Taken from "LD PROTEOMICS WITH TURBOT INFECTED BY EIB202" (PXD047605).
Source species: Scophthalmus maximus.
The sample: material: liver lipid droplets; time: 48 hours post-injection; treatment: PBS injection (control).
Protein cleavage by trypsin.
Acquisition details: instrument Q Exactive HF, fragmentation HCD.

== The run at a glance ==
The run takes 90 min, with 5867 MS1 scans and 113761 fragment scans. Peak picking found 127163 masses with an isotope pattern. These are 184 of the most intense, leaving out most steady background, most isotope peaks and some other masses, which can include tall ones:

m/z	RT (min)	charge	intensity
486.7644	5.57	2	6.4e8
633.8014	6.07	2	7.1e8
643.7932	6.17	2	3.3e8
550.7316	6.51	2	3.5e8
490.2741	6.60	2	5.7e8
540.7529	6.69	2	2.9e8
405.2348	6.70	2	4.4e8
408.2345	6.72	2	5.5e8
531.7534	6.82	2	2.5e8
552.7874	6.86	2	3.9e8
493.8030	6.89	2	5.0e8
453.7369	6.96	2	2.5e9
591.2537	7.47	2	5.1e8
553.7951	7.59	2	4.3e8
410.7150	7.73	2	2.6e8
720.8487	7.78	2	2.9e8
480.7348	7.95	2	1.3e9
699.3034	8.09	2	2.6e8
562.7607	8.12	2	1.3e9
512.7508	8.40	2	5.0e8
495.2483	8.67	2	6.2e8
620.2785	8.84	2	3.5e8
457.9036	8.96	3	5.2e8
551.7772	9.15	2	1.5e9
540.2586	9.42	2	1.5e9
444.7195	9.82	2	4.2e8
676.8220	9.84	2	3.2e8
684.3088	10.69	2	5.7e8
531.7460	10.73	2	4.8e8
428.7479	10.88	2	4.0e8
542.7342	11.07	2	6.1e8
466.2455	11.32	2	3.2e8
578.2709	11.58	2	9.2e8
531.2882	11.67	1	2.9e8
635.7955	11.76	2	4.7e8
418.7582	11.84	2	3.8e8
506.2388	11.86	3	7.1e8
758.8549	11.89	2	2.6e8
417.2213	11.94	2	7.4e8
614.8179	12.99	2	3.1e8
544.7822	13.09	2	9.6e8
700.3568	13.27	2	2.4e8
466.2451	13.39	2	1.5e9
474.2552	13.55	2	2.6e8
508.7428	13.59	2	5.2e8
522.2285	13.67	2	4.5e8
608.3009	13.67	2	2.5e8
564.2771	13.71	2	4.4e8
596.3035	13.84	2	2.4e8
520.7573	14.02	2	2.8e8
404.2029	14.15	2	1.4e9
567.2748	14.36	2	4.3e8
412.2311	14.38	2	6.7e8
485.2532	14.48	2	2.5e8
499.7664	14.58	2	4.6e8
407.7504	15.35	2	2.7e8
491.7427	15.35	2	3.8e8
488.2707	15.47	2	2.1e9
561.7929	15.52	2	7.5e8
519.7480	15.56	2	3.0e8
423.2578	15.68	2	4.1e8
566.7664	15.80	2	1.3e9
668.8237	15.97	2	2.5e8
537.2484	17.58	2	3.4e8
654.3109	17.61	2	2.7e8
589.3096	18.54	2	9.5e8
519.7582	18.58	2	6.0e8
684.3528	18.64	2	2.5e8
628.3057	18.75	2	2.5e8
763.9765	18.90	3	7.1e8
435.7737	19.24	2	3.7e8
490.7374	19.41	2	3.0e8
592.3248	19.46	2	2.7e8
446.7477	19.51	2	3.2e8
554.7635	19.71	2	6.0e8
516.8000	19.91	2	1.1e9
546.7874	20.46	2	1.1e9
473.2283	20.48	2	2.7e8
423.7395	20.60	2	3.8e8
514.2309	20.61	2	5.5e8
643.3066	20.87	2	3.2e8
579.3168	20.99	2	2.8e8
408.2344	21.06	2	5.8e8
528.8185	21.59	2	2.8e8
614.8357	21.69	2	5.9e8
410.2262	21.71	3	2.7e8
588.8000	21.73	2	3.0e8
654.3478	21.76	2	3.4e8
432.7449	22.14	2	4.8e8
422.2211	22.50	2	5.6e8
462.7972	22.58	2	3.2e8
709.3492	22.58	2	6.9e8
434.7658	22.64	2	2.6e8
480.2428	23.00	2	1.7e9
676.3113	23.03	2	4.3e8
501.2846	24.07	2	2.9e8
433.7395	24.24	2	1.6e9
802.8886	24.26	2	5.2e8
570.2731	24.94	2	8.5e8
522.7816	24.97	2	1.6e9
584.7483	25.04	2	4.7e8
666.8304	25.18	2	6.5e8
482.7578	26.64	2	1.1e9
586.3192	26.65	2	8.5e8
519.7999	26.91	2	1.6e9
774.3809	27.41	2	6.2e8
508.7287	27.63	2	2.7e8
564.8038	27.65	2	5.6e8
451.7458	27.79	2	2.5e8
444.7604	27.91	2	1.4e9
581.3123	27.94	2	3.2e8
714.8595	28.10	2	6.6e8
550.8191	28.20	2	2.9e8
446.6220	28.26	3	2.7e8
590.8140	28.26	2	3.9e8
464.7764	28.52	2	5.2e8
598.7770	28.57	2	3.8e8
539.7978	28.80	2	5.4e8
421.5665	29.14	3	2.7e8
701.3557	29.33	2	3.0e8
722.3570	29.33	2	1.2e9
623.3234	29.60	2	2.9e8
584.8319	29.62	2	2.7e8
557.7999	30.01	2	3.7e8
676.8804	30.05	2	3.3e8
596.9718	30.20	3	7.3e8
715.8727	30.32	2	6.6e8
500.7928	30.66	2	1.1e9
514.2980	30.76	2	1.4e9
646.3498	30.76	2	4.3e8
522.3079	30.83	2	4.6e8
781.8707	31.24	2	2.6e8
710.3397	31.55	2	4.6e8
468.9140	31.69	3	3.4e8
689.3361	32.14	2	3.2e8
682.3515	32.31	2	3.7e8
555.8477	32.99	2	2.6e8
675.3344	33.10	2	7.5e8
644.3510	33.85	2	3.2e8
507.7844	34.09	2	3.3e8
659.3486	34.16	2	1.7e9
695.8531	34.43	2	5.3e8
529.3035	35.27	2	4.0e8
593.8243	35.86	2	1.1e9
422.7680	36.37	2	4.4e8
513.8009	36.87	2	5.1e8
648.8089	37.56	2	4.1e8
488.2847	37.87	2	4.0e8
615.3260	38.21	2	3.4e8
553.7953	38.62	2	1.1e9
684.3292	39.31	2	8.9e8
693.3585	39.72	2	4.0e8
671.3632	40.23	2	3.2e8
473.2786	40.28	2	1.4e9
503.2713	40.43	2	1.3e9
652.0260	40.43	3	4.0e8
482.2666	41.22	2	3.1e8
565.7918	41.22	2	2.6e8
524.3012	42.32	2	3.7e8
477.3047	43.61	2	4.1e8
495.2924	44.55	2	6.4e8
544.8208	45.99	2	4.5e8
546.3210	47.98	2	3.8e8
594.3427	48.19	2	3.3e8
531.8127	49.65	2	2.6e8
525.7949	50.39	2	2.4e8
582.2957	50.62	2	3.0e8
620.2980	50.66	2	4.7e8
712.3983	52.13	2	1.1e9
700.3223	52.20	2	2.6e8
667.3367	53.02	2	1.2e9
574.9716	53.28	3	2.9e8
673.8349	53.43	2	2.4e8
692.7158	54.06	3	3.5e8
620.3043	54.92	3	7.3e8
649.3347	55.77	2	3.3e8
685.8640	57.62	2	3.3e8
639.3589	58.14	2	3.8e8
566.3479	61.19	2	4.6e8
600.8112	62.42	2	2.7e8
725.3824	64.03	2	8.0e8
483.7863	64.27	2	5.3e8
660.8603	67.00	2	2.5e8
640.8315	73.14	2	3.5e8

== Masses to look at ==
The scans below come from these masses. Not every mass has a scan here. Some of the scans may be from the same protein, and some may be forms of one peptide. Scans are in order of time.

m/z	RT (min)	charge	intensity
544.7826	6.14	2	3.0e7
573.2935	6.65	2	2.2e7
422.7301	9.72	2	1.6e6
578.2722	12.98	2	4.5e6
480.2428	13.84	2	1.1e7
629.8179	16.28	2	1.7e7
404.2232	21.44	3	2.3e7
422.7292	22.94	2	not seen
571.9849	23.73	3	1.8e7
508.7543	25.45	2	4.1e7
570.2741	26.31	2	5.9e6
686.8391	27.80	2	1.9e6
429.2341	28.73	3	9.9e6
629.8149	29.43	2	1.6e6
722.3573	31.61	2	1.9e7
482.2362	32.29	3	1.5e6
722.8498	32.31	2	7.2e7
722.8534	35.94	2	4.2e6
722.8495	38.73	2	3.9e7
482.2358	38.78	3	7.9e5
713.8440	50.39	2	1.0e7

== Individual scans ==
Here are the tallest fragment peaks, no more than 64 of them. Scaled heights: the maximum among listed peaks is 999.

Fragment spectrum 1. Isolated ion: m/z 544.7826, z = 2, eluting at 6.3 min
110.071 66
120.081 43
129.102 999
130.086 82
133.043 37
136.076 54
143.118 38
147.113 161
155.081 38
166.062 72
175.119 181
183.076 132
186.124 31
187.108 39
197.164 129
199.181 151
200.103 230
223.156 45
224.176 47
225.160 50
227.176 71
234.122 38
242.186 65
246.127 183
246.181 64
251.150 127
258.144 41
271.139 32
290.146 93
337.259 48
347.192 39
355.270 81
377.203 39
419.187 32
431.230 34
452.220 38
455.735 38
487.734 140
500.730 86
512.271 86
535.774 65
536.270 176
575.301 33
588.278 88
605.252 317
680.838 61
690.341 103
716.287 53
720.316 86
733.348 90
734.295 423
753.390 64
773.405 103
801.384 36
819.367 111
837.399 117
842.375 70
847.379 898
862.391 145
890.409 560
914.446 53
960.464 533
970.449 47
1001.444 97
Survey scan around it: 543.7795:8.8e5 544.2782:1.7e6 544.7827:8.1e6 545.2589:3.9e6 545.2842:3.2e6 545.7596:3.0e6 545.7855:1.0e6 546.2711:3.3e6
Peptide candidates:
  KLLEGEEDR [0.99]
Protein: Keratin 8 (LOC118316376, A0A8D2ZVV4) (or a close relative)
Peak assignments:
y7: 847.38
y8: 960.46
y6: 734.30
y5: 605.25
y1: 175.12
precursor-NH3 2+: 536.27
y2: 290.15
b3: 355.27
b2: 242.19
precursor-H2O 2+: 535.77
b8: 914.45
y6-H2O: 716.29
b2-NH3: 225.16
b3-H2O: 337.26
b2-H2O: 224.18
y3: 419.19
Probably mixed in: AQAEDDLAEK, charge 2, m/z 545.26; its peaks: y1 147.11, b2 200.10, b3 271.14, y3 347.19, y5 575.30, y7 819.37, y8 890.41

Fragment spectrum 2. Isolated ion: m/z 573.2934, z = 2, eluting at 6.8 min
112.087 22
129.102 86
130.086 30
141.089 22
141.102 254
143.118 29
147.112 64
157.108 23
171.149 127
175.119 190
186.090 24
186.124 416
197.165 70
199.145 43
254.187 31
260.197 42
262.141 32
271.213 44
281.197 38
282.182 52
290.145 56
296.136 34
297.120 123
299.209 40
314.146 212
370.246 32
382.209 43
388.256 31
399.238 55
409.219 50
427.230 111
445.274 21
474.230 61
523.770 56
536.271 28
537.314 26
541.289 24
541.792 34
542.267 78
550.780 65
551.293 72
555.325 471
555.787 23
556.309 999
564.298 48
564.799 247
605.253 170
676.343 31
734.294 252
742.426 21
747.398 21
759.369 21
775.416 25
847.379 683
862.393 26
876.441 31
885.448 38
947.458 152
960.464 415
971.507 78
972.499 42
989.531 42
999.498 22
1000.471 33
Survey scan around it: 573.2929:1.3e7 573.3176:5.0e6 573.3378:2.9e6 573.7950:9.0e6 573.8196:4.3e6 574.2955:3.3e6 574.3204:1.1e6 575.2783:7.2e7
Relative to scan 1, the neutral mass is about 57.02 Da heavier. Shared peaks include that scan's y1, y2, y5, y6, y7 and y8. Shifted by that mass: scan 1's b2 to 299.21.
Peptide candidates:
  K[Carbamidomethyl]LLEGEEDR [0.55]
  [Carbamidomethyl]-KLLEGEEDR [0.35]
Protein: Keratin 8 (LOC118316376, A0A8D2ZVV4) (or a close relative)
Peak assignments (best match):
y7: 847.38
y8: 960.46
y6: 734.29
y1: 175.12
y5: 605.25
y2: 290.15
b2-NH3: 282.18
a2: 271.21
b2: 299.21
b2-H2O: 281.20
y1-H2O: 157.11
Imm-R-NH3: 112.09

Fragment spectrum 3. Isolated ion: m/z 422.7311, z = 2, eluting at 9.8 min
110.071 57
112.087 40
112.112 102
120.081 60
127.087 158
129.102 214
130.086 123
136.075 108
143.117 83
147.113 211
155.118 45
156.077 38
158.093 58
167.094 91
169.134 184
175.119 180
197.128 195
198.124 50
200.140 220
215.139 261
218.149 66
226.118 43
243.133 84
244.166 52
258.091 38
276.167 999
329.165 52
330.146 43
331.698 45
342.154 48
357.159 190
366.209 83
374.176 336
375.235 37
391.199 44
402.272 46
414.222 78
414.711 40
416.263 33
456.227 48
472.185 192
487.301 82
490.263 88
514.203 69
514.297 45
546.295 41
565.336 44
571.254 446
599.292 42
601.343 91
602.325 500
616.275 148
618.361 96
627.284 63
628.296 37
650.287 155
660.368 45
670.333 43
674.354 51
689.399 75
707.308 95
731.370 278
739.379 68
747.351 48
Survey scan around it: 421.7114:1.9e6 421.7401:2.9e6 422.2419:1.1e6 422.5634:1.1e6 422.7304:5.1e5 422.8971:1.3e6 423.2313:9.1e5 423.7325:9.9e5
Peptide candidates:
  LEDALQR [0.95]
Protein: Keratin 8 (LOC118316376, A0A8D2ZVV4) (or a close relative)
Peak assignments:
y5: 602.33
y6: 731.37
a2: 215.14
y1: 175.12
b2: 243.13
y4: 487.30
precursor-NH3 2+: 414.22
y1-NH3: 158.09
b6: 670.33
Imm-R-NH3: 112.09
y3: 416.26

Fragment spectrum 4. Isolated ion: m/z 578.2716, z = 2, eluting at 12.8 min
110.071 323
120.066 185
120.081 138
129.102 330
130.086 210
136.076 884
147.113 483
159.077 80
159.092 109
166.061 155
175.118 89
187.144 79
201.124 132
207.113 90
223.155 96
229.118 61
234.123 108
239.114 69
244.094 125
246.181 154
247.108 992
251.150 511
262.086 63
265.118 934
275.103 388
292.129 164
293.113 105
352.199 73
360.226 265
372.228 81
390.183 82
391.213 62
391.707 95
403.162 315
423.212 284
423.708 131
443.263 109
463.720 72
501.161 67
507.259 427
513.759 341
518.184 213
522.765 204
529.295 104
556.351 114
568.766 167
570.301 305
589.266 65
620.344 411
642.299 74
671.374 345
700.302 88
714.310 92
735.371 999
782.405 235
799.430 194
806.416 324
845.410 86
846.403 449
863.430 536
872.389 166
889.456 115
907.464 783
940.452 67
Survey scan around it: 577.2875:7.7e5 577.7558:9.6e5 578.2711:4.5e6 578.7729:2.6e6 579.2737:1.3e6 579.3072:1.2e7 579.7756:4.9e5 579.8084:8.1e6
Peptide candidates:
  EYQDLM[Oxidation]NVK [0.99]
Protein: Keratin 8 (LOC118316376, A0A8D2ZVV4) (or a close relative)
Peak assignments:
y6: 735.37
a2: 265.12
Imm-Y: 136.08
y7: 863.43
y1: 147.11
y7-NH3: 846.40
y4: 507.26
y5: 620.34
b2-H2O: 275.10
y6-CH4SO: 671.37
y1-H2O: 129.10
b3-H2O: 403.16
y7-H2O 2+: 423.21
y3: 360.23
b4-H2O: 518.18
y1-NH3: 130.09
y7-CH4SO: 799.43
int. YQ: 292.13
y2: 246.18
int. DL-CO: 201.12
y7-NH3 2+: 423.71
int. QD: 244.09
y4-CH4SO: 443.26
b2: 293.11
int. M[Oxidation]N: 262.09
int. DL: 229.12

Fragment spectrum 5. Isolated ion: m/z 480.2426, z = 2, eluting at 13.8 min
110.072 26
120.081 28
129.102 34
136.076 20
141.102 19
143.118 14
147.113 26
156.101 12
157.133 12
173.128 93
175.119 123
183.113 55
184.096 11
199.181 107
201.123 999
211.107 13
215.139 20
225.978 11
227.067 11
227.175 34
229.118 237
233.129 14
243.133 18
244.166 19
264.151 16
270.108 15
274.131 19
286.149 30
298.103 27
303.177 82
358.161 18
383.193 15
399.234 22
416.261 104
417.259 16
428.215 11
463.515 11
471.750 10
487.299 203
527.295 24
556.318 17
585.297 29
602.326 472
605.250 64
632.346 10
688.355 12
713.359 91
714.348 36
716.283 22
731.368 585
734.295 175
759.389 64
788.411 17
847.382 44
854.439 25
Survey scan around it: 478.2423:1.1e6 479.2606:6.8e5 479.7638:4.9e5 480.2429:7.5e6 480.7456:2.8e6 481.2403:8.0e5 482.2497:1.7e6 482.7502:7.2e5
Against scan 3, the neutral mass is about 115.02 Da heavier. Recurring here: that scan's y1, y3, y4, y5 and y6. Moved by the same mass: scan 3's b2 to 358.16 (b3 here).
Peptide candidates:
  DLEDALQR [0.99]
Protein: Keratin 8 (LOC118316376, A0A8D2ZVV4) (or a close relative)
Peak assignments:
a2: 201.12
y6: 731.37
y5: 602.33
b2: 229.12
y4: 487.30
y1: 175.12
y3: 416.26
y6-H2O: 713.36
y2: 303.18
y6-NH3: 714.35
y2-NH3: 286.15
y5-NH3: 585.30
y3-NH3: 399.23
int. LE-CO: 215.14
b3: 358.16
int. LE: 243.13
b2-H2O: 211.11
int. DALQ: 428.22

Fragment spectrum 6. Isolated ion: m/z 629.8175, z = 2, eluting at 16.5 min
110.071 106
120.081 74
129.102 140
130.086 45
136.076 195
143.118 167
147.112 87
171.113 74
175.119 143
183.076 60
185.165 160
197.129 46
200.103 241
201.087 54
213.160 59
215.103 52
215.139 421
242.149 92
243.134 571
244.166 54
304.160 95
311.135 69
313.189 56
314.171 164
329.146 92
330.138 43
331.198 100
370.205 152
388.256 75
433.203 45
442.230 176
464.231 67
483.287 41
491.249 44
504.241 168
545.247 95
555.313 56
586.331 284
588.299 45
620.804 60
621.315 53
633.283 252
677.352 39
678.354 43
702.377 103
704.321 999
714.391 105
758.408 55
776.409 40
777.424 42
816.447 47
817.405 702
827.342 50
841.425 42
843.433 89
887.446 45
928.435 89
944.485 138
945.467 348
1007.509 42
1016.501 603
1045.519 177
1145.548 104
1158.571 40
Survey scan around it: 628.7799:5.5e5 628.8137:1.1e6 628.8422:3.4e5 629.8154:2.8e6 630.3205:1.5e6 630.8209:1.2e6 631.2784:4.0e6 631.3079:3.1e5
Peptide candidates:
  LEAQIAEAEER [0.99]
Protein: Keratin 8 (LOC118316376, A0A8D2ZVV4) (or a close relative)
Peak assignments:
y6: 704.32
y7: 817.41
y9: 1016.50
b2: 243.13
a2: 215.14
y8: 945.47
y5: 633.28
int. AQ: 200.10
b4: 442.23
y4: 504.24
b3: 314.17
y1: 175.12
y10: 1145.55
y2: 304.16
int. EAQ: 329.15
int. QI: 242.15
y8-NH3: 928.44
int. EAQ-H2O: 311.14
y8-H2O 2+: 464.23
int. EA-H2O: 183.08
int. AQI: 313.19
b5: 555.31
int. EA: 201.09
y3: 433.20

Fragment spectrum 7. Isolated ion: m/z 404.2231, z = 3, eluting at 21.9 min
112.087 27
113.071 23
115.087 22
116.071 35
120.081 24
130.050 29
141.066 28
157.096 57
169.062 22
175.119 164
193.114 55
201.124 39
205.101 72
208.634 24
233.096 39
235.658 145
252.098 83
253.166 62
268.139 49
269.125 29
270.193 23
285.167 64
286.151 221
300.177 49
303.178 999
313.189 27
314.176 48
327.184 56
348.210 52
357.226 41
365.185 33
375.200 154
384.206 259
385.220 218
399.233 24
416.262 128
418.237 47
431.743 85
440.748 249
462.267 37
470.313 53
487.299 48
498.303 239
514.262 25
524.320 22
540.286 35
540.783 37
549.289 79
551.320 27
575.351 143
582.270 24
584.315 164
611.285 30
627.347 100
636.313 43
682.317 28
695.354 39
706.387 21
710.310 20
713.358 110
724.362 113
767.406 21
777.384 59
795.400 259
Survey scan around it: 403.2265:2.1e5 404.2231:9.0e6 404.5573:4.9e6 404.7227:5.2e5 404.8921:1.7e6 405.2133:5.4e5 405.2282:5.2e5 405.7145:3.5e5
Against scan 5, the neutral mass is about 251.18 Da heavier. Shared peaks include scan 5's y1, y2, y3 and y4.
Peptide candidates:
  IRDLED[Dehydrated]ALQR [0.90]
Protein: Keratin 8 (LOC118316376, A0A8D2ZVV4) (or a close relative)
Peak assignments:
y2: 303.18
b7: 795.40
b4: 498.30
y2-NH3: 286.15
b3: 385.22
y1: 175.12
y5: 584.32
y3: 416.26
b6: 724.36
y6: 713.36
b5: 627.35
y9 2+: 549.29
y2-H2O: 285.17
b2-NH3: 253.17
b7-H2O: 777.38
b3 2+: 193.11
b5 2+: 314.18
y4: 487.30
a3: 357.23
y6-H2O: 695.35
y9-H2O 2+ isotope: 540.78
y9-H2O 2+: 540.29
int. D[Dehydrated]A-CO: 141.07
int. ALQ: 313.19
Imm-R-NH3: 112.09
int. RDLE: 514.26
y3 2+: 208.63
y3-NH3: 399.23
b2: 270.19
int. D[Dehydrated]A: 169.06
a7: 767.41

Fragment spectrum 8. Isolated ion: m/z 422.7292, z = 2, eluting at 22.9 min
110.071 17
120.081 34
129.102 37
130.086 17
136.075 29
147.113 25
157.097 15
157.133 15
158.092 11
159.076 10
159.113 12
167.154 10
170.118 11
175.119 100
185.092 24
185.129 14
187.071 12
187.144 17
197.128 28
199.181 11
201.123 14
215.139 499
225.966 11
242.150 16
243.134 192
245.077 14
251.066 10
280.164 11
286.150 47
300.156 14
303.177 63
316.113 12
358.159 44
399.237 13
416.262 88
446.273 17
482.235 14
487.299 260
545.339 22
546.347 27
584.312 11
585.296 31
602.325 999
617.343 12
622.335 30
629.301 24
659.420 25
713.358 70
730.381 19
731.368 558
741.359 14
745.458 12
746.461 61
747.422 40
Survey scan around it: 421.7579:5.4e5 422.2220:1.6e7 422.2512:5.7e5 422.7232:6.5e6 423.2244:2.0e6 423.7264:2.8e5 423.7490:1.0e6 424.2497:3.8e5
Same precursor as scan 3, but 13 min later. The peaks in common include scan 3's b2, y1, y3, y4, y5 and y6.
Peptide candidates:
  LEDALQR [0.99]
Protein: Keratin 8 (LOC118316376, A0A8D2ZVV4) (or a close relative)
Peak assignments:
y5: 602.33
y6: 731.37
a2: 215.14
y4: 487.30
b2: 243.13
y1: 175.12
y3: 416.26
y6-H2O: 713.36
y2: 303.18
y2-NH3: 286.15
b3: 358.16
y5-NH3: 585.30
int. LQ: 242.15
int. AL-CO: 157.13
int. AL: 185.13
int. ED: 245.08
int. DAL: 300.16
y3-NH3: 399.24
int. DA: 187.07
int. EDA: 316.11
y1-NH3: 158.09
y5-H2O: 584.31
int. DA-CO: 159.08

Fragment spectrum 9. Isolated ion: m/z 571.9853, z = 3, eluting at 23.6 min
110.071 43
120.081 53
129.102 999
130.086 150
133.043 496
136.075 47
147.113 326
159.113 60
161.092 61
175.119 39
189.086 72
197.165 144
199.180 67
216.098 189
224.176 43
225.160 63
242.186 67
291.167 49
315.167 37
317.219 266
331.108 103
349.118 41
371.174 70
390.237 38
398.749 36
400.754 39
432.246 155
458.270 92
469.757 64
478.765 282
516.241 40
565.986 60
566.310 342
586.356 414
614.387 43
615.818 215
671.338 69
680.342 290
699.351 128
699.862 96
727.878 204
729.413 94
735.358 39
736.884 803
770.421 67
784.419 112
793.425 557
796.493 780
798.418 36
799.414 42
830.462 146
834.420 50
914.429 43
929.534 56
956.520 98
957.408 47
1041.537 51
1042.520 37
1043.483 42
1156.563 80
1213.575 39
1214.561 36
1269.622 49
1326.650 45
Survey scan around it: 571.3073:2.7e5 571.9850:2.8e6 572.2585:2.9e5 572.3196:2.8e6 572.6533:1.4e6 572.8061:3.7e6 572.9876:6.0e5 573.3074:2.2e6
Peptide candidates:
  KLLEGEEDRLVN[Deamidated]GIK [0.99]
Protein: Keratin 8 (LOC118316376, A0A8D2ZVV4) (or a close relative)
Peak assignments:
y1-H2O: 129.10
y13 2+: 736.88
y14 2+: 793.43
precursor-NH3 3+: 566.31
y1: 147.11
y12 2+: 680.34
y3: 317.22
y11 2+: 615.82
b13 2+: 727.88
y4: 432.25
y1-NH3: 130.09
b14 2+: 784.42
y8 2+: 458.27
y12-H2O 2+: 671.34
b2: 242.19
b2-NH3: 225.16
precursor-H2O 3+: 565.99
y3 2+: 159.11
b2-H2O: 224.18
b7: 799.41
y7 2+: 400.75

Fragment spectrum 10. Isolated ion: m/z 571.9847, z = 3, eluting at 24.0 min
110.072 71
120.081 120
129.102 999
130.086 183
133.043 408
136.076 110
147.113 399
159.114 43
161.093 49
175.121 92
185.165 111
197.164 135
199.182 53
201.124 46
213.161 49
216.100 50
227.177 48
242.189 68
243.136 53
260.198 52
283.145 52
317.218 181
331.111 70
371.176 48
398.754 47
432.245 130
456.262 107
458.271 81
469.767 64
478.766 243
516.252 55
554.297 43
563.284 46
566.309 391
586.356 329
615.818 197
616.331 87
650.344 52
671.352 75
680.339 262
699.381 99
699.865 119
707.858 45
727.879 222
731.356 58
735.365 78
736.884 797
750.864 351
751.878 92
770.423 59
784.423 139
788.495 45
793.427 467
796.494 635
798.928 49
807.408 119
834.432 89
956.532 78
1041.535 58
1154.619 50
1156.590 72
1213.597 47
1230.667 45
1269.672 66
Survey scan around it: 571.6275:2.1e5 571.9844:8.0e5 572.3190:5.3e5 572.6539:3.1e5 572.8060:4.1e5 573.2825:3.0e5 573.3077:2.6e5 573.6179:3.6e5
Same precursor as scan 9 and at about the same time. Shared peaks include that scan's y3, y3 2+, y4, y8 2+, y11 2+, y12 2+, y13 2+ and y14 2+.
Peptide candidates:
  KLLEGEEDRLVN[Deamidated]GIK [0.99]
Protein: Keratin 8 (LOC118316376, A0A8D2ZVV4) (or a close relative)
Peak assignments:
y1-H2O: 129.10
y13 2+: 736.88
y14 2+: 793.43
y1: 147.11
precursor-NH3 3+: 566.31
y12 2+: 680.34
b13 2+: 727.88
y11 2+: 615.82
y1-NH3: 130.09
y3: 317.22
b14 2+: 784.42
y4: 432.25
b12 2+: 699.38
y8 2+: 458.27
y10-NH3: 1156.59
b2: 242.19
y2: 260.20
y11-NH3: 1213.60
y3 2+: 159.11

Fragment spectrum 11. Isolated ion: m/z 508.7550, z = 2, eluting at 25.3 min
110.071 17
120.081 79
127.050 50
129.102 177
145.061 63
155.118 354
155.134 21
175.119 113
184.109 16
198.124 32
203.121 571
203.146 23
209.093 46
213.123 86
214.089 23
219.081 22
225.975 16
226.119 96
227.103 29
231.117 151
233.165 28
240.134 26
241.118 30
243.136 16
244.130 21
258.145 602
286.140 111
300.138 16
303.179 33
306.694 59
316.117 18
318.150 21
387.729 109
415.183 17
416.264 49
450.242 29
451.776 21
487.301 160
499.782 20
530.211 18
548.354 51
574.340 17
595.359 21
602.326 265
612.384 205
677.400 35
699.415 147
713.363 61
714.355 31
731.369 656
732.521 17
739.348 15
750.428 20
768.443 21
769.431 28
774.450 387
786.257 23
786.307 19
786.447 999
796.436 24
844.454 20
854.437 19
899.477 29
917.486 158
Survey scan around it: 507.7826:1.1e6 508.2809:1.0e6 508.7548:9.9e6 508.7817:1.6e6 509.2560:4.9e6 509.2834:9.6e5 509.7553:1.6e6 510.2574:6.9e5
Relative to scan 5, this peptide measures about 57.02 Da heavier. The peaks in common include scan 5's y1, y2, y3, y4, y5 and y6. Moved by the same mass: that scan's b2 to 286.14, b3 to 415.18.
Peptide candidates:
  [Carbamidomethyl]-DLEDALQR [0.75]
  D[Carbamidomethyl]LEDALQR [0.10]
Protein: Keratin 8 (LOC118316376, A0A8D2ZVV4) (or a close relative)
Peak assignments (best match):
y6: 731.37
a2: 258.15
y5: 602.33
y4: 487.30
y1: 175.12
b2: 286.14
a1: 145.06
y6-H2O: 713.36
y3: 416.26
y2: 303.18
y7: 844.45
b4: 530.21
int. EDA: 316.12
b3: 415.18

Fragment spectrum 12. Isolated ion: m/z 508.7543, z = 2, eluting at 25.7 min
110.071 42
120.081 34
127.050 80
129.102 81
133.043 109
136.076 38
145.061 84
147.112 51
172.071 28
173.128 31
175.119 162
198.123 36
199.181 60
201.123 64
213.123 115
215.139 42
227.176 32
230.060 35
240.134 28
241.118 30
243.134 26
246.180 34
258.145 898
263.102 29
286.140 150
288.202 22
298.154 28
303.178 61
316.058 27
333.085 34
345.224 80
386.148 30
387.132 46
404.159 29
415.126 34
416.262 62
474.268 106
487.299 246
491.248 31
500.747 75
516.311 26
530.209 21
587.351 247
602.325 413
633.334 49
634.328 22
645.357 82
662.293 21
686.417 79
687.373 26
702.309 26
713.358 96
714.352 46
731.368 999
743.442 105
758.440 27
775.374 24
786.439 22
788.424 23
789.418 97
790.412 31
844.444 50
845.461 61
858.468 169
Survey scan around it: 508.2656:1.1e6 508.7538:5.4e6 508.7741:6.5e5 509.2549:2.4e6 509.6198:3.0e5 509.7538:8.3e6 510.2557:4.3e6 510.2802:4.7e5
Against scan 5, the neutral mass is about 57.02 Da heavier. Recurring here: that scan's y1, y2, y3, y4, y5 and y6. Moved by the same mass: scan 5's b2 to 286.14.
Peptide candidates:
  [Carbamidomethyl]-DLEDALQR [0.75]
  D[Carbamidomethyl]LEDALQR [0.15]
Protein: Keratin 8 (LOC118316376, A0A8D2ZVV4) (or a close relative)
Peak assignments (best match):
y6: 731.37
a2: 258.15
y5: 602.33
y4: 487.30
y1: 175.12
b2: 286.14
y6-H2O: 713.36
a1: 145.06
y3: 416.26
y2: 303.18
y7: 844.44
int. LE-CO: 215.14
int. LE: 243.13
b4: 530.21

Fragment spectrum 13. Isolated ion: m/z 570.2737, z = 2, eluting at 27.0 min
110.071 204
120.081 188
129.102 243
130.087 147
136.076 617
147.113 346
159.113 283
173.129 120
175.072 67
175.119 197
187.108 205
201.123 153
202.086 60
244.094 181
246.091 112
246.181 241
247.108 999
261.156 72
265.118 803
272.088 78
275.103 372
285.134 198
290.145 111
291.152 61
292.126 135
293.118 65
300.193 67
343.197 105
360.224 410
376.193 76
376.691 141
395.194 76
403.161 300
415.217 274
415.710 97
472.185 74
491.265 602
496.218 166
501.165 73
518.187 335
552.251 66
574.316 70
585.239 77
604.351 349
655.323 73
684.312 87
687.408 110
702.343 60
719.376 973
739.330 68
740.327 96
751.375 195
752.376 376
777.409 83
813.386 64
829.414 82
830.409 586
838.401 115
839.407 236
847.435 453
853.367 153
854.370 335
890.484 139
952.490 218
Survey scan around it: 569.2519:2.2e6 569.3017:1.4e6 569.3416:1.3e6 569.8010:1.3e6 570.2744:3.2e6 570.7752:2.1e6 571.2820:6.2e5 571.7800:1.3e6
Compared with scan 4, the neutral mass is about 16.00 Da lighter. Shared peaks include that scan's y1, y2 and y3. Moved by the same mass: scan 4's y4 to 491.27, y5 to 604.35, y6 to 719.38, y7 to 847.44.
Peptide candidates:
  EYQDLMNVK [0.99]
Protein: Keratin 8 (LOC118316376, A0A8D2ZVV4) (or a close relative)
Peak assignments:
y6: 719.38
a2: 265.12
Imm-Y: 136.08
y4: 491.27
y7-NH3: 830.41
y7: 847.44
y3: 360.22
b2-H2O: 275.10
y5: 604.35
y1: 147.11
b4-H2O: 518.19
b3-H2O: 403.16
y7-H2O 2+: 415.22
y1-H2O: 129.10
y2: 246.18
int. QD: 244.09
y1-NH3: 130.09
int. MN: 246.09
y3-NH3: 343.20
y7-NH3 2+: 415.71
y6-NH3: 702.34

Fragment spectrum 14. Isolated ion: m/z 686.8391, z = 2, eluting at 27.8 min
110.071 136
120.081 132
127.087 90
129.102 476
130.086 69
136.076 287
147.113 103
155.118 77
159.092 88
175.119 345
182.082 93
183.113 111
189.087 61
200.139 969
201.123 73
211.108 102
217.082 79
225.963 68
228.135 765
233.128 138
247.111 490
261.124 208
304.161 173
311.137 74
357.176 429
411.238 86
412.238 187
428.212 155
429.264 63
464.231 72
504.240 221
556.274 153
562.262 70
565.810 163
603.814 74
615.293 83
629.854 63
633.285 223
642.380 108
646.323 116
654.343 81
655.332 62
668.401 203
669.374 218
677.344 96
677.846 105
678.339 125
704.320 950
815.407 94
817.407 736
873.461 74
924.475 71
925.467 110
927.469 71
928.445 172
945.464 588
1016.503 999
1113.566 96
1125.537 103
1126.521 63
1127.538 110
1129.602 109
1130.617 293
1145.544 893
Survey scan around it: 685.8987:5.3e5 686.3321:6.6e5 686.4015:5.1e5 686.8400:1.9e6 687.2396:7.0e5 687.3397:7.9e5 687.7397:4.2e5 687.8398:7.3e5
Relative to scan 6, the neutral mass is about 114.04 Da heavier. Shared peaks include scan 6's y2, y4, y5, y6, y7, y8, y9 and y10. Moved by the same mass: that scan's b2 to 357.18 (b3 here), b3 to 428.21 (b4 here), b4 to 556.27 (b5 here).
Peptide candidates:
  NLEAQIAEAEER [0.99]
Protein: Keratin 8 (LOC118316376, A0A8D2ZVV4) (or a close relative)
Peak assignments:
y9: 1016.50
a2: 200.14
y6: 704.32
y10: 1145.54
b2: 228.14
y7: 817.41
y8: 945.46
b3: 357.18
y1: 175.12
y5: 633.29
y4: 504.24
y2: 304.16
y8-NH3: 928.45
b4: 428.21
b5: 556.27
y10-H2O: 1127.54
b2-NH3: 211.11
y8-H2O 2+: 464.23

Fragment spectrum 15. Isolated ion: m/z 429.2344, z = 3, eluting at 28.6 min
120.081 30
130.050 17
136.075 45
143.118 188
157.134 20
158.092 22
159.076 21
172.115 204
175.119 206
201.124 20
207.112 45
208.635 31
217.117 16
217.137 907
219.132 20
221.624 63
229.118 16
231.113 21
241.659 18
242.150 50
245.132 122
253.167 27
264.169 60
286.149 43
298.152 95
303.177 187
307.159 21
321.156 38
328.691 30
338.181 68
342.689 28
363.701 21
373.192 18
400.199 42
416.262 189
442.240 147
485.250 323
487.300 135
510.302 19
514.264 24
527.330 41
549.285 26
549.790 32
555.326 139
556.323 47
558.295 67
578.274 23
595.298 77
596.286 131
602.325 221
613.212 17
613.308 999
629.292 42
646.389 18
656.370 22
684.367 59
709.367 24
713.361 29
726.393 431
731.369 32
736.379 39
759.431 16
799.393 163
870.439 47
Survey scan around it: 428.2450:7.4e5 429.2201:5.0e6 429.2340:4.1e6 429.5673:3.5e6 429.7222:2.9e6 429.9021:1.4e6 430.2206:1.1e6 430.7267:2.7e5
Against scan 7, the neutral mass is about 75.03 Da heavier. Recurring here: scan 7's y1, y2, y3, y3 2+ and y4. Moved by the same mass: that scan's b6 to 799.39, b7 to 870.44.
Peptide candidates:
  [Carbamidomethyl]-IRDLEDALQR [0.80]
  IRD[Carbamidomethyl]LEDALQR [0.05]
Protein: Keratin 8 (LOC118316376, A0A8D2ZVV4) (or a close relative)
Peak assignments (best match):
y5: 602.33
y1: 175.12
y3: 416.26
a1: 143.12
y2: 303.18
b6: 799.39
b3: 442.24
b4: 555.33
y4: 487.30
y9 2+: 558.30
b3 2+: 221.62
b5: 684.37
b7: 870.44
y2-NH3: 286.15
b6 2+: 400.20
a4: 527.33
y6: 731.37
y9-H2O 2+ isotope: 549.79
y3 2+: 208.64
y6-H2O: 713.36
b5 2+: 342.69
y9-H2O 2+: 549.29
int. RDLE: 514.26
y1-NH3: 158.09
a5: 656.37

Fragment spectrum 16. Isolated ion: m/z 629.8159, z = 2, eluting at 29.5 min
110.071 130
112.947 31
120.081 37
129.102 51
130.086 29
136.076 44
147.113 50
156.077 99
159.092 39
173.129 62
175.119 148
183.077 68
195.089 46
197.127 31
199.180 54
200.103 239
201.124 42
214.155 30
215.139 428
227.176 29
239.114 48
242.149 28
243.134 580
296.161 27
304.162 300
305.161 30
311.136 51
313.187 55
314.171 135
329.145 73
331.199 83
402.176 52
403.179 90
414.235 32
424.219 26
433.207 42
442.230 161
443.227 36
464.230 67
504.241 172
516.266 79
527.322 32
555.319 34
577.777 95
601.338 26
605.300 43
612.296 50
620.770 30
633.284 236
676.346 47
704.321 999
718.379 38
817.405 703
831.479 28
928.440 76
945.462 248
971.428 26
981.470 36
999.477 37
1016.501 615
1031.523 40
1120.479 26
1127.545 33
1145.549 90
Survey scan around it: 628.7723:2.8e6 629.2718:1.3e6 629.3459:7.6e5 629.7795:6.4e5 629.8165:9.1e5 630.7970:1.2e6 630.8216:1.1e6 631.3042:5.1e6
Same precursor as scan 6, but 13 min later. Shared peaks include scan 6's y3, y4, y5, y6, y7, y8, y9 and y10.
Peptide candidates:
  LEAQIAEAEER [0.99]
Protein: Keratin 8 (LOC118316376, A0A8D2ZVV4) (or a close relative)
Peak assignments:
y6: 704.32
y7: 817.41
y9: 1016.50
b2: 243.13
a2: 215.14
y2: 304.16
y8: 945.46
int. AQ: 200.10
y5: 633.28
y4: 504.24
b4: 442.23
y1: 175.12
b3: 314.17
y10: 1145.55
y8-NH3: 928.44
int. EAQ: 329.15
y8-H2O 2+: 464.23
int. AQI: 313.19
int. EAQ-H2O: 311.14
y3: 433.21
y9-NH3: 999.48
b5: 555.32
a4: 414.24
a5: 527.32
int. QI-CO: 214.16
int. QI: 242.15
b3-H2O: 296.16
b4-H2O: 424.22

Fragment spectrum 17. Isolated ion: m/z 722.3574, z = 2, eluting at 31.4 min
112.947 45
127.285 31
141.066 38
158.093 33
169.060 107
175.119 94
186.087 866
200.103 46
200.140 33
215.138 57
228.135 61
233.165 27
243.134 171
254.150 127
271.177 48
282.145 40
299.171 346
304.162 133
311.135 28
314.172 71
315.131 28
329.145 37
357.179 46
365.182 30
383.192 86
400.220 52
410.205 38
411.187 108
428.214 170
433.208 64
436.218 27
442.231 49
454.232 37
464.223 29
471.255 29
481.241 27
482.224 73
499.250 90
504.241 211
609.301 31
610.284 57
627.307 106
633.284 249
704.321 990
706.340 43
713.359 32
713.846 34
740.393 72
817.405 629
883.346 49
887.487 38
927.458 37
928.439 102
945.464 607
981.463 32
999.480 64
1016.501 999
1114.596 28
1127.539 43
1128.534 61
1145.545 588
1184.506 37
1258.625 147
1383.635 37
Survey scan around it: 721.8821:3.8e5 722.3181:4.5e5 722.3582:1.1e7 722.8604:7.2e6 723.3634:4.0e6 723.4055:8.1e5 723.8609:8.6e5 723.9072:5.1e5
Compared with scan 14, the neutral mass is about 71.04 Da heavier. Shared peaks include that scan's y2, y4, y5, y6, y7, y8, y9 and y10. Shifted by that mass: that scan's b2 to 299.17 (b3 here), b3 to 428.21 (b4 here), b4 to 499.25 (b5 here), b5 to 627.31 (b6 here).
Peptide candidates:
  ANLEAQIAEAEER [0.99]
Protein: Keratin 8 (LOC118316376, A0A8D2ZVV4) (or a close relative)
Peak assignments:
y9: 1016.50
y6: 704.32
b2: 186.09
y7: 817.41
y8: 945.46
y10: 1145.55
b3: 299.17
y5: 633.28
y4: 504.24
int. LE: 243.13
b4: 428.21
y11: 1258.63
y2: 304.16
b4-NH3: 411.19
b2-NH3: 169.06
b6: 627.31
y8-NH3: 928.44
y1: 175.12
b5: 499.25
b5-NH3: 482.22
b7: 740.39
int. LEA: 314.17
y3: 433.21
y9-NH3: 999.48
int. NL: 228.14
int. LE-CO: 215.14
b6-NH3: 610.28
a4: 400.22
int. LEAQ: 442.23
a3: 271.18
int. NLE: 357.18
int. AQ: 200.10
y10-H2O: 1127.54
b3-NH3: 282.15
b4-H2O: 410.21
int. EAQ: 329.15
y8-H2O: 927.46
precursor-NH3 2+: 713.85
int. NL-CO: 200.14
a2: 158.09
precursor-H2O 2+: 713.36
b6-H2O: 609.30
a5: 471.26
int. EAQ-H2O: 311.14
b5-H2O: 481.24

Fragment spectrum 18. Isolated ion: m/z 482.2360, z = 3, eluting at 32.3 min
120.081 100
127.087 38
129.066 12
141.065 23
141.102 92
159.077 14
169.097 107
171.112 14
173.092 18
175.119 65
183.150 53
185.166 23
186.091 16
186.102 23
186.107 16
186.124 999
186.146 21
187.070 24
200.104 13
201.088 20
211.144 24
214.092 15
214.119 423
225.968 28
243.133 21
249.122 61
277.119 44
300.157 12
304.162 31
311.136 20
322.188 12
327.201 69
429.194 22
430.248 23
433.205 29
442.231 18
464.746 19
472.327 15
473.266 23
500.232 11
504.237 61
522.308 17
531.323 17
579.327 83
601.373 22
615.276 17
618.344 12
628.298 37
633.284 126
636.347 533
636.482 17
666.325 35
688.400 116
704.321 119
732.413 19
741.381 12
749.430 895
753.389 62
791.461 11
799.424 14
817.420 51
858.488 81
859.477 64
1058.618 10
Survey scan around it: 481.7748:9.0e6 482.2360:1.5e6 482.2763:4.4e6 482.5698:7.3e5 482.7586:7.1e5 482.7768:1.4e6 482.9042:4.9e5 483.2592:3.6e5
Relative to scan 17, this peptide measures about 0.99 Da heavier. Shared peaks include scan 17's y1, y2, y3, y4, y5, y6 and y7. Moved by the same mass: that scan's b2 to 187.07, b3 to 300.16, b4 to 429.19, b5 to 500.23, b6 to 628.30.
Peptide candidates:
  AN[Deamidated]LEAQIAEAEER [0.90]
Protein: Keratin 8 (LOC118316376, A0A8D2ZVV4) (or a close relative)
Peak assignments:
y5: 633.28
y6: 704.32
y1: 175.12
y4: 504.24
y7: 817.42
b6: 628.30
y2: 304.16
y3: 433.21
b2: 187.07
b4: 429.19
y5-H2O: 615.28
a2: 159.08
b3: 300.16
b7: 741.38
b5: 500.23

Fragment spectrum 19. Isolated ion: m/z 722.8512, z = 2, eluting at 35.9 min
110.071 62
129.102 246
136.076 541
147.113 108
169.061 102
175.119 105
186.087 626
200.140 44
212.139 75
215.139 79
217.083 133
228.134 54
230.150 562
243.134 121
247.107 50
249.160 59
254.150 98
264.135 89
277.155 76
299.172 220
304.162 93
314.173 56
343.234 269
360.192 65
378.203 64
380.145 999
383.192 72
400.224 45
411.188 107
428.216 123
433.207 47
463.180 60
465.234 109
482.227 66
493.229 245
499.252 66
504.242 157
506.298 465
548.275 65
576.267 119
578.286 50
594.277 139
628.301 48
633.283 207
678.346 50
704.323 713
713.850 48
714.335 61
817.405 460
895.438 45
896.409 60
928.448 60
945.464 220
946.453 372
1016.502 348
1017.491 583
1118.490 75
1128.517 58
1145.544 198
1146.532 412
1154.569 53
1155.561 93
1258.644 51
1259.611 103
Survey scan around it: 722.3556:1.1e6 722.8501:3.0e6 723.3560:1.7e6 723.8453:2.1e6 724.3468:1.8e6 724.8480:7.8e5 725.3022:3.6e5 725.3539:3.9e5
The same neutral mass as scan 18, in a different charge state, but 4 min later. A modification may sit on another residue here, which would move the fragments between the two sites. The peaks in common include that scan's b6, y1, y2, y3, y4, y5, y6 and y7.
Peptide candidates:
  ANLEAQ[Deamidated]IAEAEER [0.99]
Protein: Keratin 8 (LOC118316376, A0A8D2ZVV4) (or a close relative)
Peak assignments:
y6: 704.32
b2: 186.09
y9: 1017.49
y7: 817.41
y10: 1146.53
y8: 946.45
b3: 299.17
y5: 633.28
y4: 504.24
b4: 428.22
int. LE: 243.13
b4-NH3: 411.19
y1: 175.12
y11: 1259.61
b2-NH3: 169.06
y2: 304.16
int. LE-CO: 215.14
b5: 499.25
b5-NH3: 482.23
precursor-NH3 2+: 714.34
y8-H2O: 928.45
y10-H2O: 1128.52
int. LEA: 314.17
int. NL: 228.13
precursor-H2O 2+: 713.85
b6: 628.30
y3: 433.21
int. NL-CO: 200.14

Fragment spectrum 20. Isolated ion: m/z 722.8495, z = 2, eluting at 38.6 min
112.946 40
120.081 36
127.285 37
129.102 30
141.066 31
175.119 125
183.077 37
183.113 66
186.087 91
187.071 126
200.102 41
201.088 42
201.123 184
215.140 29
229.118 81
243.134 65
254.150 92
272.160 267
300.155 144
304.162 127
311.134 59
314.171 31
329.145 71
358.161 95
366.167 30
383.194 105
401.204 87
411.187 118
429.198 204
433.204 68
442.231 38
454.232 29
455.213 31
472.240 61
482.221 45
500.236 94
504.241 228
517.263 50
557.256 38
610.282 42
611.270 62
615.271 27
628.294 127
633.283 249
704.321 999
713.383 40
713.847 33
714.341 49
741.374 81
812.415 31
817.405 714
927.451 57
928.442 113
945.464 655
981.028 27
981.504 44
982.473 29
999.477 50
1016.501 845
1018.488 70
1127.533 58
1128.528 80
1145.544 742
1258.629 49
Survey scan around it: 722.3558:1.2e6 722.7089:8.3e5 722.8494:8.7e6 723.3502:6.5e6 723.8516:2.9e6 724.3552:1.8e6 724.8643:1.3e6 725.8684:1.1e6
Same neutral mass as scan 18, at another charge, but 6 min later. Recurring here: scan 18's b7, y1, y2, y3, y4, y5, y6 and y7.
Peptide candidates:
  AN[Deamidated]LEAQIAEAEER [0.98]
Protein: Keratin 8 (LOC118316376, A0A8D2ZVV4) (or a close relative)
Peak assignments:
y6: 704.32
y9: 1016.50
y10: 1145.54
y7: 817.41
y8: 945.46
a3: 272.16
y5: 633.28
y4: 504.24
b4: 429.20
int. N[Deamidated]L-CO: 201.12
b3: 300.16
y2: 304.16
b6: 628.29
b2: 187.07
y1: 175.12
b4-H2O: 411.19
y8-NH3: 928.44
int. N[Deamidated]LE: 358.16
b5: 500.24
a4: 401.20
int. N[Deamidated]L: 229.12
b7: 741.37
y10-H2O isotope: 1128.53
int. EAQ: 329.15
y3: 433.20
int. LE: 243.13
b6-NH3: 611.27
a5: 472.24
int. EAQ-H2O: 311.13
y10-H2O: 1127.53
y8-H2O: 927.45
y9-NH3: 999.48
y11: 1258.63
precursor-NH3 2+: 714.34
b5-H2O: 482.22
int. EA: 201.09
b6-H2O: 610.28
int. AQ: 200.10
a7: 713.38
int. LEAQ: 442.23
int. EA-H2O: 183.08
precursor-H2O 2+: 713.85
b8: 812.42
int. LEA: 314.17
int. LE-CO: 215.14
y5-H2O: 615.27

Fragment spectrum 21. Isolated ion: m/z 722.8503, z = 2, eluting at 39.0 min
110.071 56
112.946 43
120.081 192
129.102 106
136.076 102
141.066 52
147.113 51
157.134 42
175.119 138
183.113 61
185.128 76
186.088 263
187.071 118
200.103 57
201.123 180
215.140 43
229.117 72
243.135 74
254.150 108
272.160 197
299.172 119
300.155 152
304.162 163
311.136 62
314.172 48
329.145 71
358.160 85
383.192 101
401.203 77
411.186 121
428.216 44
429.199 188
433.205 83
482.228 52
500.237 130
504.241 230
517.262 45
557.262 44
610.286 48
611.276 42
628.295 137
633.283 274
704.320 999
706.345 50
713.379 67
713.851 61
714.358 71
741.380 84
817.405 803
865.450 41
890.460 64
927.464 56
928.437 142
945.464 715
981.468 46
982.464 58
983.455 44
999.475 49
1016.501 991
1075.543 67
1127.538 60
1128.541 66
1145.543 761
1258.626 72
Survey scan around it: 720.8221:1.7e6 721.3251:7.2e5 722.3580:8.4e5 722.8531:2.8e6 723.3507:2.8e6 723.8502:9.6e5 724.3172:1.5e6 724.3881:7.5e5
The same neutral mass as scan 18, at another charge, but 7 min later. Shared peaks include scan 18's b7, y1, y2, y3, y4, y5, y6 and y7.
Peptide candidates:
  AN[Deamidated]LEAQIAEAEER [0.95]
Protein: Keratin 8 (LOC118316376, A0A8D2ZVV4) (or a close relative)
Peak assignments:
y6: 704.32
y9: 1016.50
y7: 817.41
y10: 1145.54
y8: 945.46
y5: 633.28
y4: 504.24
a3: 272.16
b4: 429.20
int. N[Deamidated]L-CO: 201.12
y2: 304.16
b3: 300.16
y8-NH3: 928.44
y1: 175.12
b6: 628.30
b5: 500.24
b4-H2O: 411.19
b2: 187.07
int. N[Deamidated]LE: 358.16
b7: 741.38
y3: 433.21
a4: 401.20
int. IA: 185.13
int. LE: 243.14
int. N[Deamidated]L: 229.12
y11: 1258.63
int. EAQ: 329.15
precursor-H2O 2+ isotope: 714.36
a7: 713.38
y10-H2O isotope: 1128.54
int. EAQ-H2O: 311.14
precursor-H2O 2+: 713.85
y10-H2O: 1127.54
int. AQ: 200.10
b5-H2O: 482.23
y9-NH3: 999.48
b6-H2O: 610.29
int. LEA: 314.17
int. LE-CO: 215.14
int. IA-CO: 157.13

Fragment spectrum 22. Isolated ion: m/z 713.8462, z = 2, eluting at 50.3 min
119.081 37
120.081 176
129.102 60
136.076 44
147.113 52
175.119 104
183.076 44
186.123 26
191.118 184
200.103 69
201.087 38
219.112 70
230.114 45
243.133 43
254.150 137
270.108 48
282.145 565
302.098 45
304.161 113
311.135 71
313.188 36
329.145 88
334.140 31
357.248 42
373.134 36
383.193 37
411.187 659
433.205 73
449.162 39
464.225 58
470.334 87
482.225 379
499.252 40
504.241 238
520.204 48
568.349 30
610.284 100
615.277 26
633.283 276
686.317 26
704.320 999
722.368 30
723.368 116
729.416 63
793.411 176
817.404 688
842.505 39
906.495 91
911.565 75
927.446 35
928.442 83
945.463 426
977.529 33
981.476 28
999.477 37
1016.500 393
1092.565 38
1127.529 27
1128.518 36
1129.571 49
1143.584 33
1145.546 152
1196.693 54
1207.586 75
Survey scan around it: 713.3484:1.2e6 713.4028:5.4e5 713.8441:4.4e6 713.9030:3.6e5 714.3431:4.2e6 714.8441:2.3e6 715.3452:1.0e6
Against scan 17, this peptide measures about 17.02 Da lighter. Shared peaks include scan 17's y3, y4, y5, y6, y7, y8, y9 and y10. Shifted by that mass: scan 17's b3 to 282.15, b4 to 411.19, b5 to 482.23, b6 to 610.28, b7 to 723.37.
Peptide candidates:
  AN[Ammonia-loss]LEAQIAEAEER [0.70]
Protein: Keratin 8 (LOC118316376, A0A8D2ZVV4) (or a close relative), if the peptide is right
Peak assignments:
y6: 704.32
y7: 817.40
b4: 411.19
b3: 282.15
y8: 945.46
y9: 1016.50
b5: 482.23
y5: 633.28
y4: 504.24
y10: 1145.55
a3: 254.15
b7: 723.37
y2: 304.16
y1: 175.12
b6: 610.28
int. EAQ: 329.15
y8-NH3: 928.44
y3: 433.21
int. EAQ-H2O: 311.14
int. AQ: 200.10
y8-H2O 2+: 464.23
int. EA-H2O: 183.08
int. LE: 243.13
int. EA: 201.09
y9-NH3: 999.48
a4: 383.19
y10-NH3: 1128.52
int. AQI: 313.19
y8-H2O: 927.45
y10-H2O: 1127.53
y5-H2O: 615.28

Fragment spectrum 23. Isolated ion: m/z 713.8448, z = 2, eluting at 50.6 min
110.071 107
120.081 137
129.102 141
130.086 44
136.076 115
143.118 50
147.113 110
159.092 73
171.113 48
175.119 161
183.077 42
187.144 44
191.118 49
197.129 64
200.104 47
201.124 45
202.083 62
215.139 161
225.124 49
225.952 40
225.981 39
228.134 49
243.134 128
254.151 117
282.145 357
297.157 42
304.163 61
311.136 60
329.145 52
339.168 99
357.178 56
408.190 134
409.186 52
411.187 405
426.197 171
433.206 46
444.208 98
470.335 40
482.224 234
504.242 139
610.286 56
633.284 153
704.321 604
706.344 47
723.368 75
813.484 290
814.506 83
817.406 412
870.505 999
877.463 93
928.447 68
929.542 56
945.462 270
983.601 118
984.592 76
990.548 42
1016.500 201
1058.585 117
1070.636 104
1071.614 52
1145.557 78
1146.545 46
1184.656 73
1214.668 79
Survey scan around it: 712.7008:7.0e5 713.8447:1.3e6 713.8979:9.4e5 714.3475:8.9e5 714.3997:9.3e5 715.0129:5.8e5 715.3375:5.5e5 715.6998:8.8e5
Relative to scan 17, the neutral mass is about 17.03 Da lighter. Recurring here: scan 17's y2, y3, y4, y5, y6, y7, y8 and y9. Moved by the same mass: that scan's b3 to 282.15, b4 to 411.19, b5 to 482.22, b6 to 610.29, b7 to 723.37.
Peptide candidates:
  AN[Ammonia-loss]LEAQIAEAEER [0.70]
Protein: Keratin 8 (LOC118316376, A0A8D2ZVV4) (or a close relative), if the peptide is right
Peak assignments:
y6: 704.32
y7: 817.41
b4: 411.19
b3: 282.15
y8: 945.46
b5: 482.22
y9: 1016.50
y1: 175.12
int. LE-CO: 215.14
y5: 633.28
y4: 504.24
int. LE: 243.13
a3: 254.15
b7: 723.37
y2: 304.16
int. EAQ-H2O: 311.14
b6: 610.29
int. EAQ: 329.15
int. LE-H2O: 225.12
b7-NH3: 706.34
int. AQ: 200.10
y3: 433.21

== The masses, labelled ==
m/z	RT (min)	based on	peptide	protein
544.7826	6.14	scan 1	KLLEGEEDR	Keratin 8 (A0A8D2ZVV4) (or a close relative)
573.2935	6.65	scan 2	K[Carbamidomethyl]LLEGEEDR (site uncertain)	Keratin 8 (A0A8D2ZVV4) (or a close relative)
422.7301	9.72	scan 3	LEDALQR	Keratin 8 (A0A8D2ZVV4) (or a close relative)
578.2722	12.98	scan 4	EYQDLM[Oxidation]NVK	Keratin 8 (A0A8D2ZVV4) (or a close relative)
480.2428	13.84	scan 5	DLEDALQR	Keratin 8 (A0A8D2ZVV4) (or a close relative)
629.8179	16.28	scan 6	LEAQIAEAEER	Keratin 8 (A0A8D2ZVV4) (or a close relative)
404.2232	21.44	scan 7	IRDLED[Dehydrated]ALQR	Keratin 8 (A0A8D2ZVV4) (or a close relative)
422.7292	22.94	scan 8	LEDALQR	Keratin 8 (A0A8D2ZVV4) (or a close relative)
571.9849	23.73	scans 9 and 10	KLLEGEEDRLVN[Deamidated]GIK	Keratin 8 (A0A8D2ZVV4) (or a close relative)
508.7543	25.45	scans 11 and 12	[Carbamidomethyl]-DLEDALQR (site uncertain)	Keratin 8 (A0A8D2ZVV4) (or a close relative)
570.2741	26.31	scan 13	EYQDLMNVK	Keratin 8 (A0A8D2ZVV4) (or a close relative)
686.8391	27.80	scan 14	NLEAQIAEAEER	Keratin 8 (A0A8D2ZVV4) (or a close relative)
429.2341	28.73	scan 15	[Carbamidomethyl]-IRDLEDALQR (site uncertain)	Keratin 8 (A0A8D2ZVV4) (or a close relative)
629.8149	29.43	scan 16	LEAQIAEAEER	Keratin 8 (A0A8D2ZVV4) (or a close relative)
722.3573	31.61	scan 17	ANLEAQIAEAEER	Keratin 8 (A0A8D2ZVV4) (or a close relative)
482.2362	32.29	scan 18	AN[Deamidated]LEAQIAEAEER	Keratin 8 (A0A8D2ZVV4) (or a close relative)
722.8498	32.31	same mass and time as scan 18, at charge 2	AN[Deamidated]LEAQIAEAEER	Keratin 8 (A0A8D2ZVV4) (or a close relative)
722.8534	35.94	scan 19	ANLEAQ[Deamidated]IAEAEER	Keratin 8 (A0A8D2ZVV4) (or a close relative)
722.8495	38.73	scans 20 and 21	AN[Deamidated]LEAQIAEAEER	Keratin 8 (A0A8D2ZVV4) (or a close relative)
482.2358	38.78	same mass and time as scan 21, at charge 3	AN[Deamidated]LEAQIAEAEER	Keratin 8 (A0A8D2ZVV4) (or a close relative)
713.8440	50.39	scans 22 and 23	AN[Ammonia-loss]LEAQIAEAEER (uncertain)	Keratin 8 (A0A8D2ZVV4) (or a close relative), if the peptide is right

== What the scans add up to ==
- Scans 1, 2, 3, 4, 5, 6, 7, 8, 9, 10, 11, 12, 13, 14, 15, 16, 17, 18, 19, 20 and 21: 9 peptides of Keratin 8 (LOC118316376, A0A8D2ZVV4). These scans cover residues 456-468, 480-489, 500-508 and 520-534 of its 639 residues. Scans 22 and 23 may belong here too.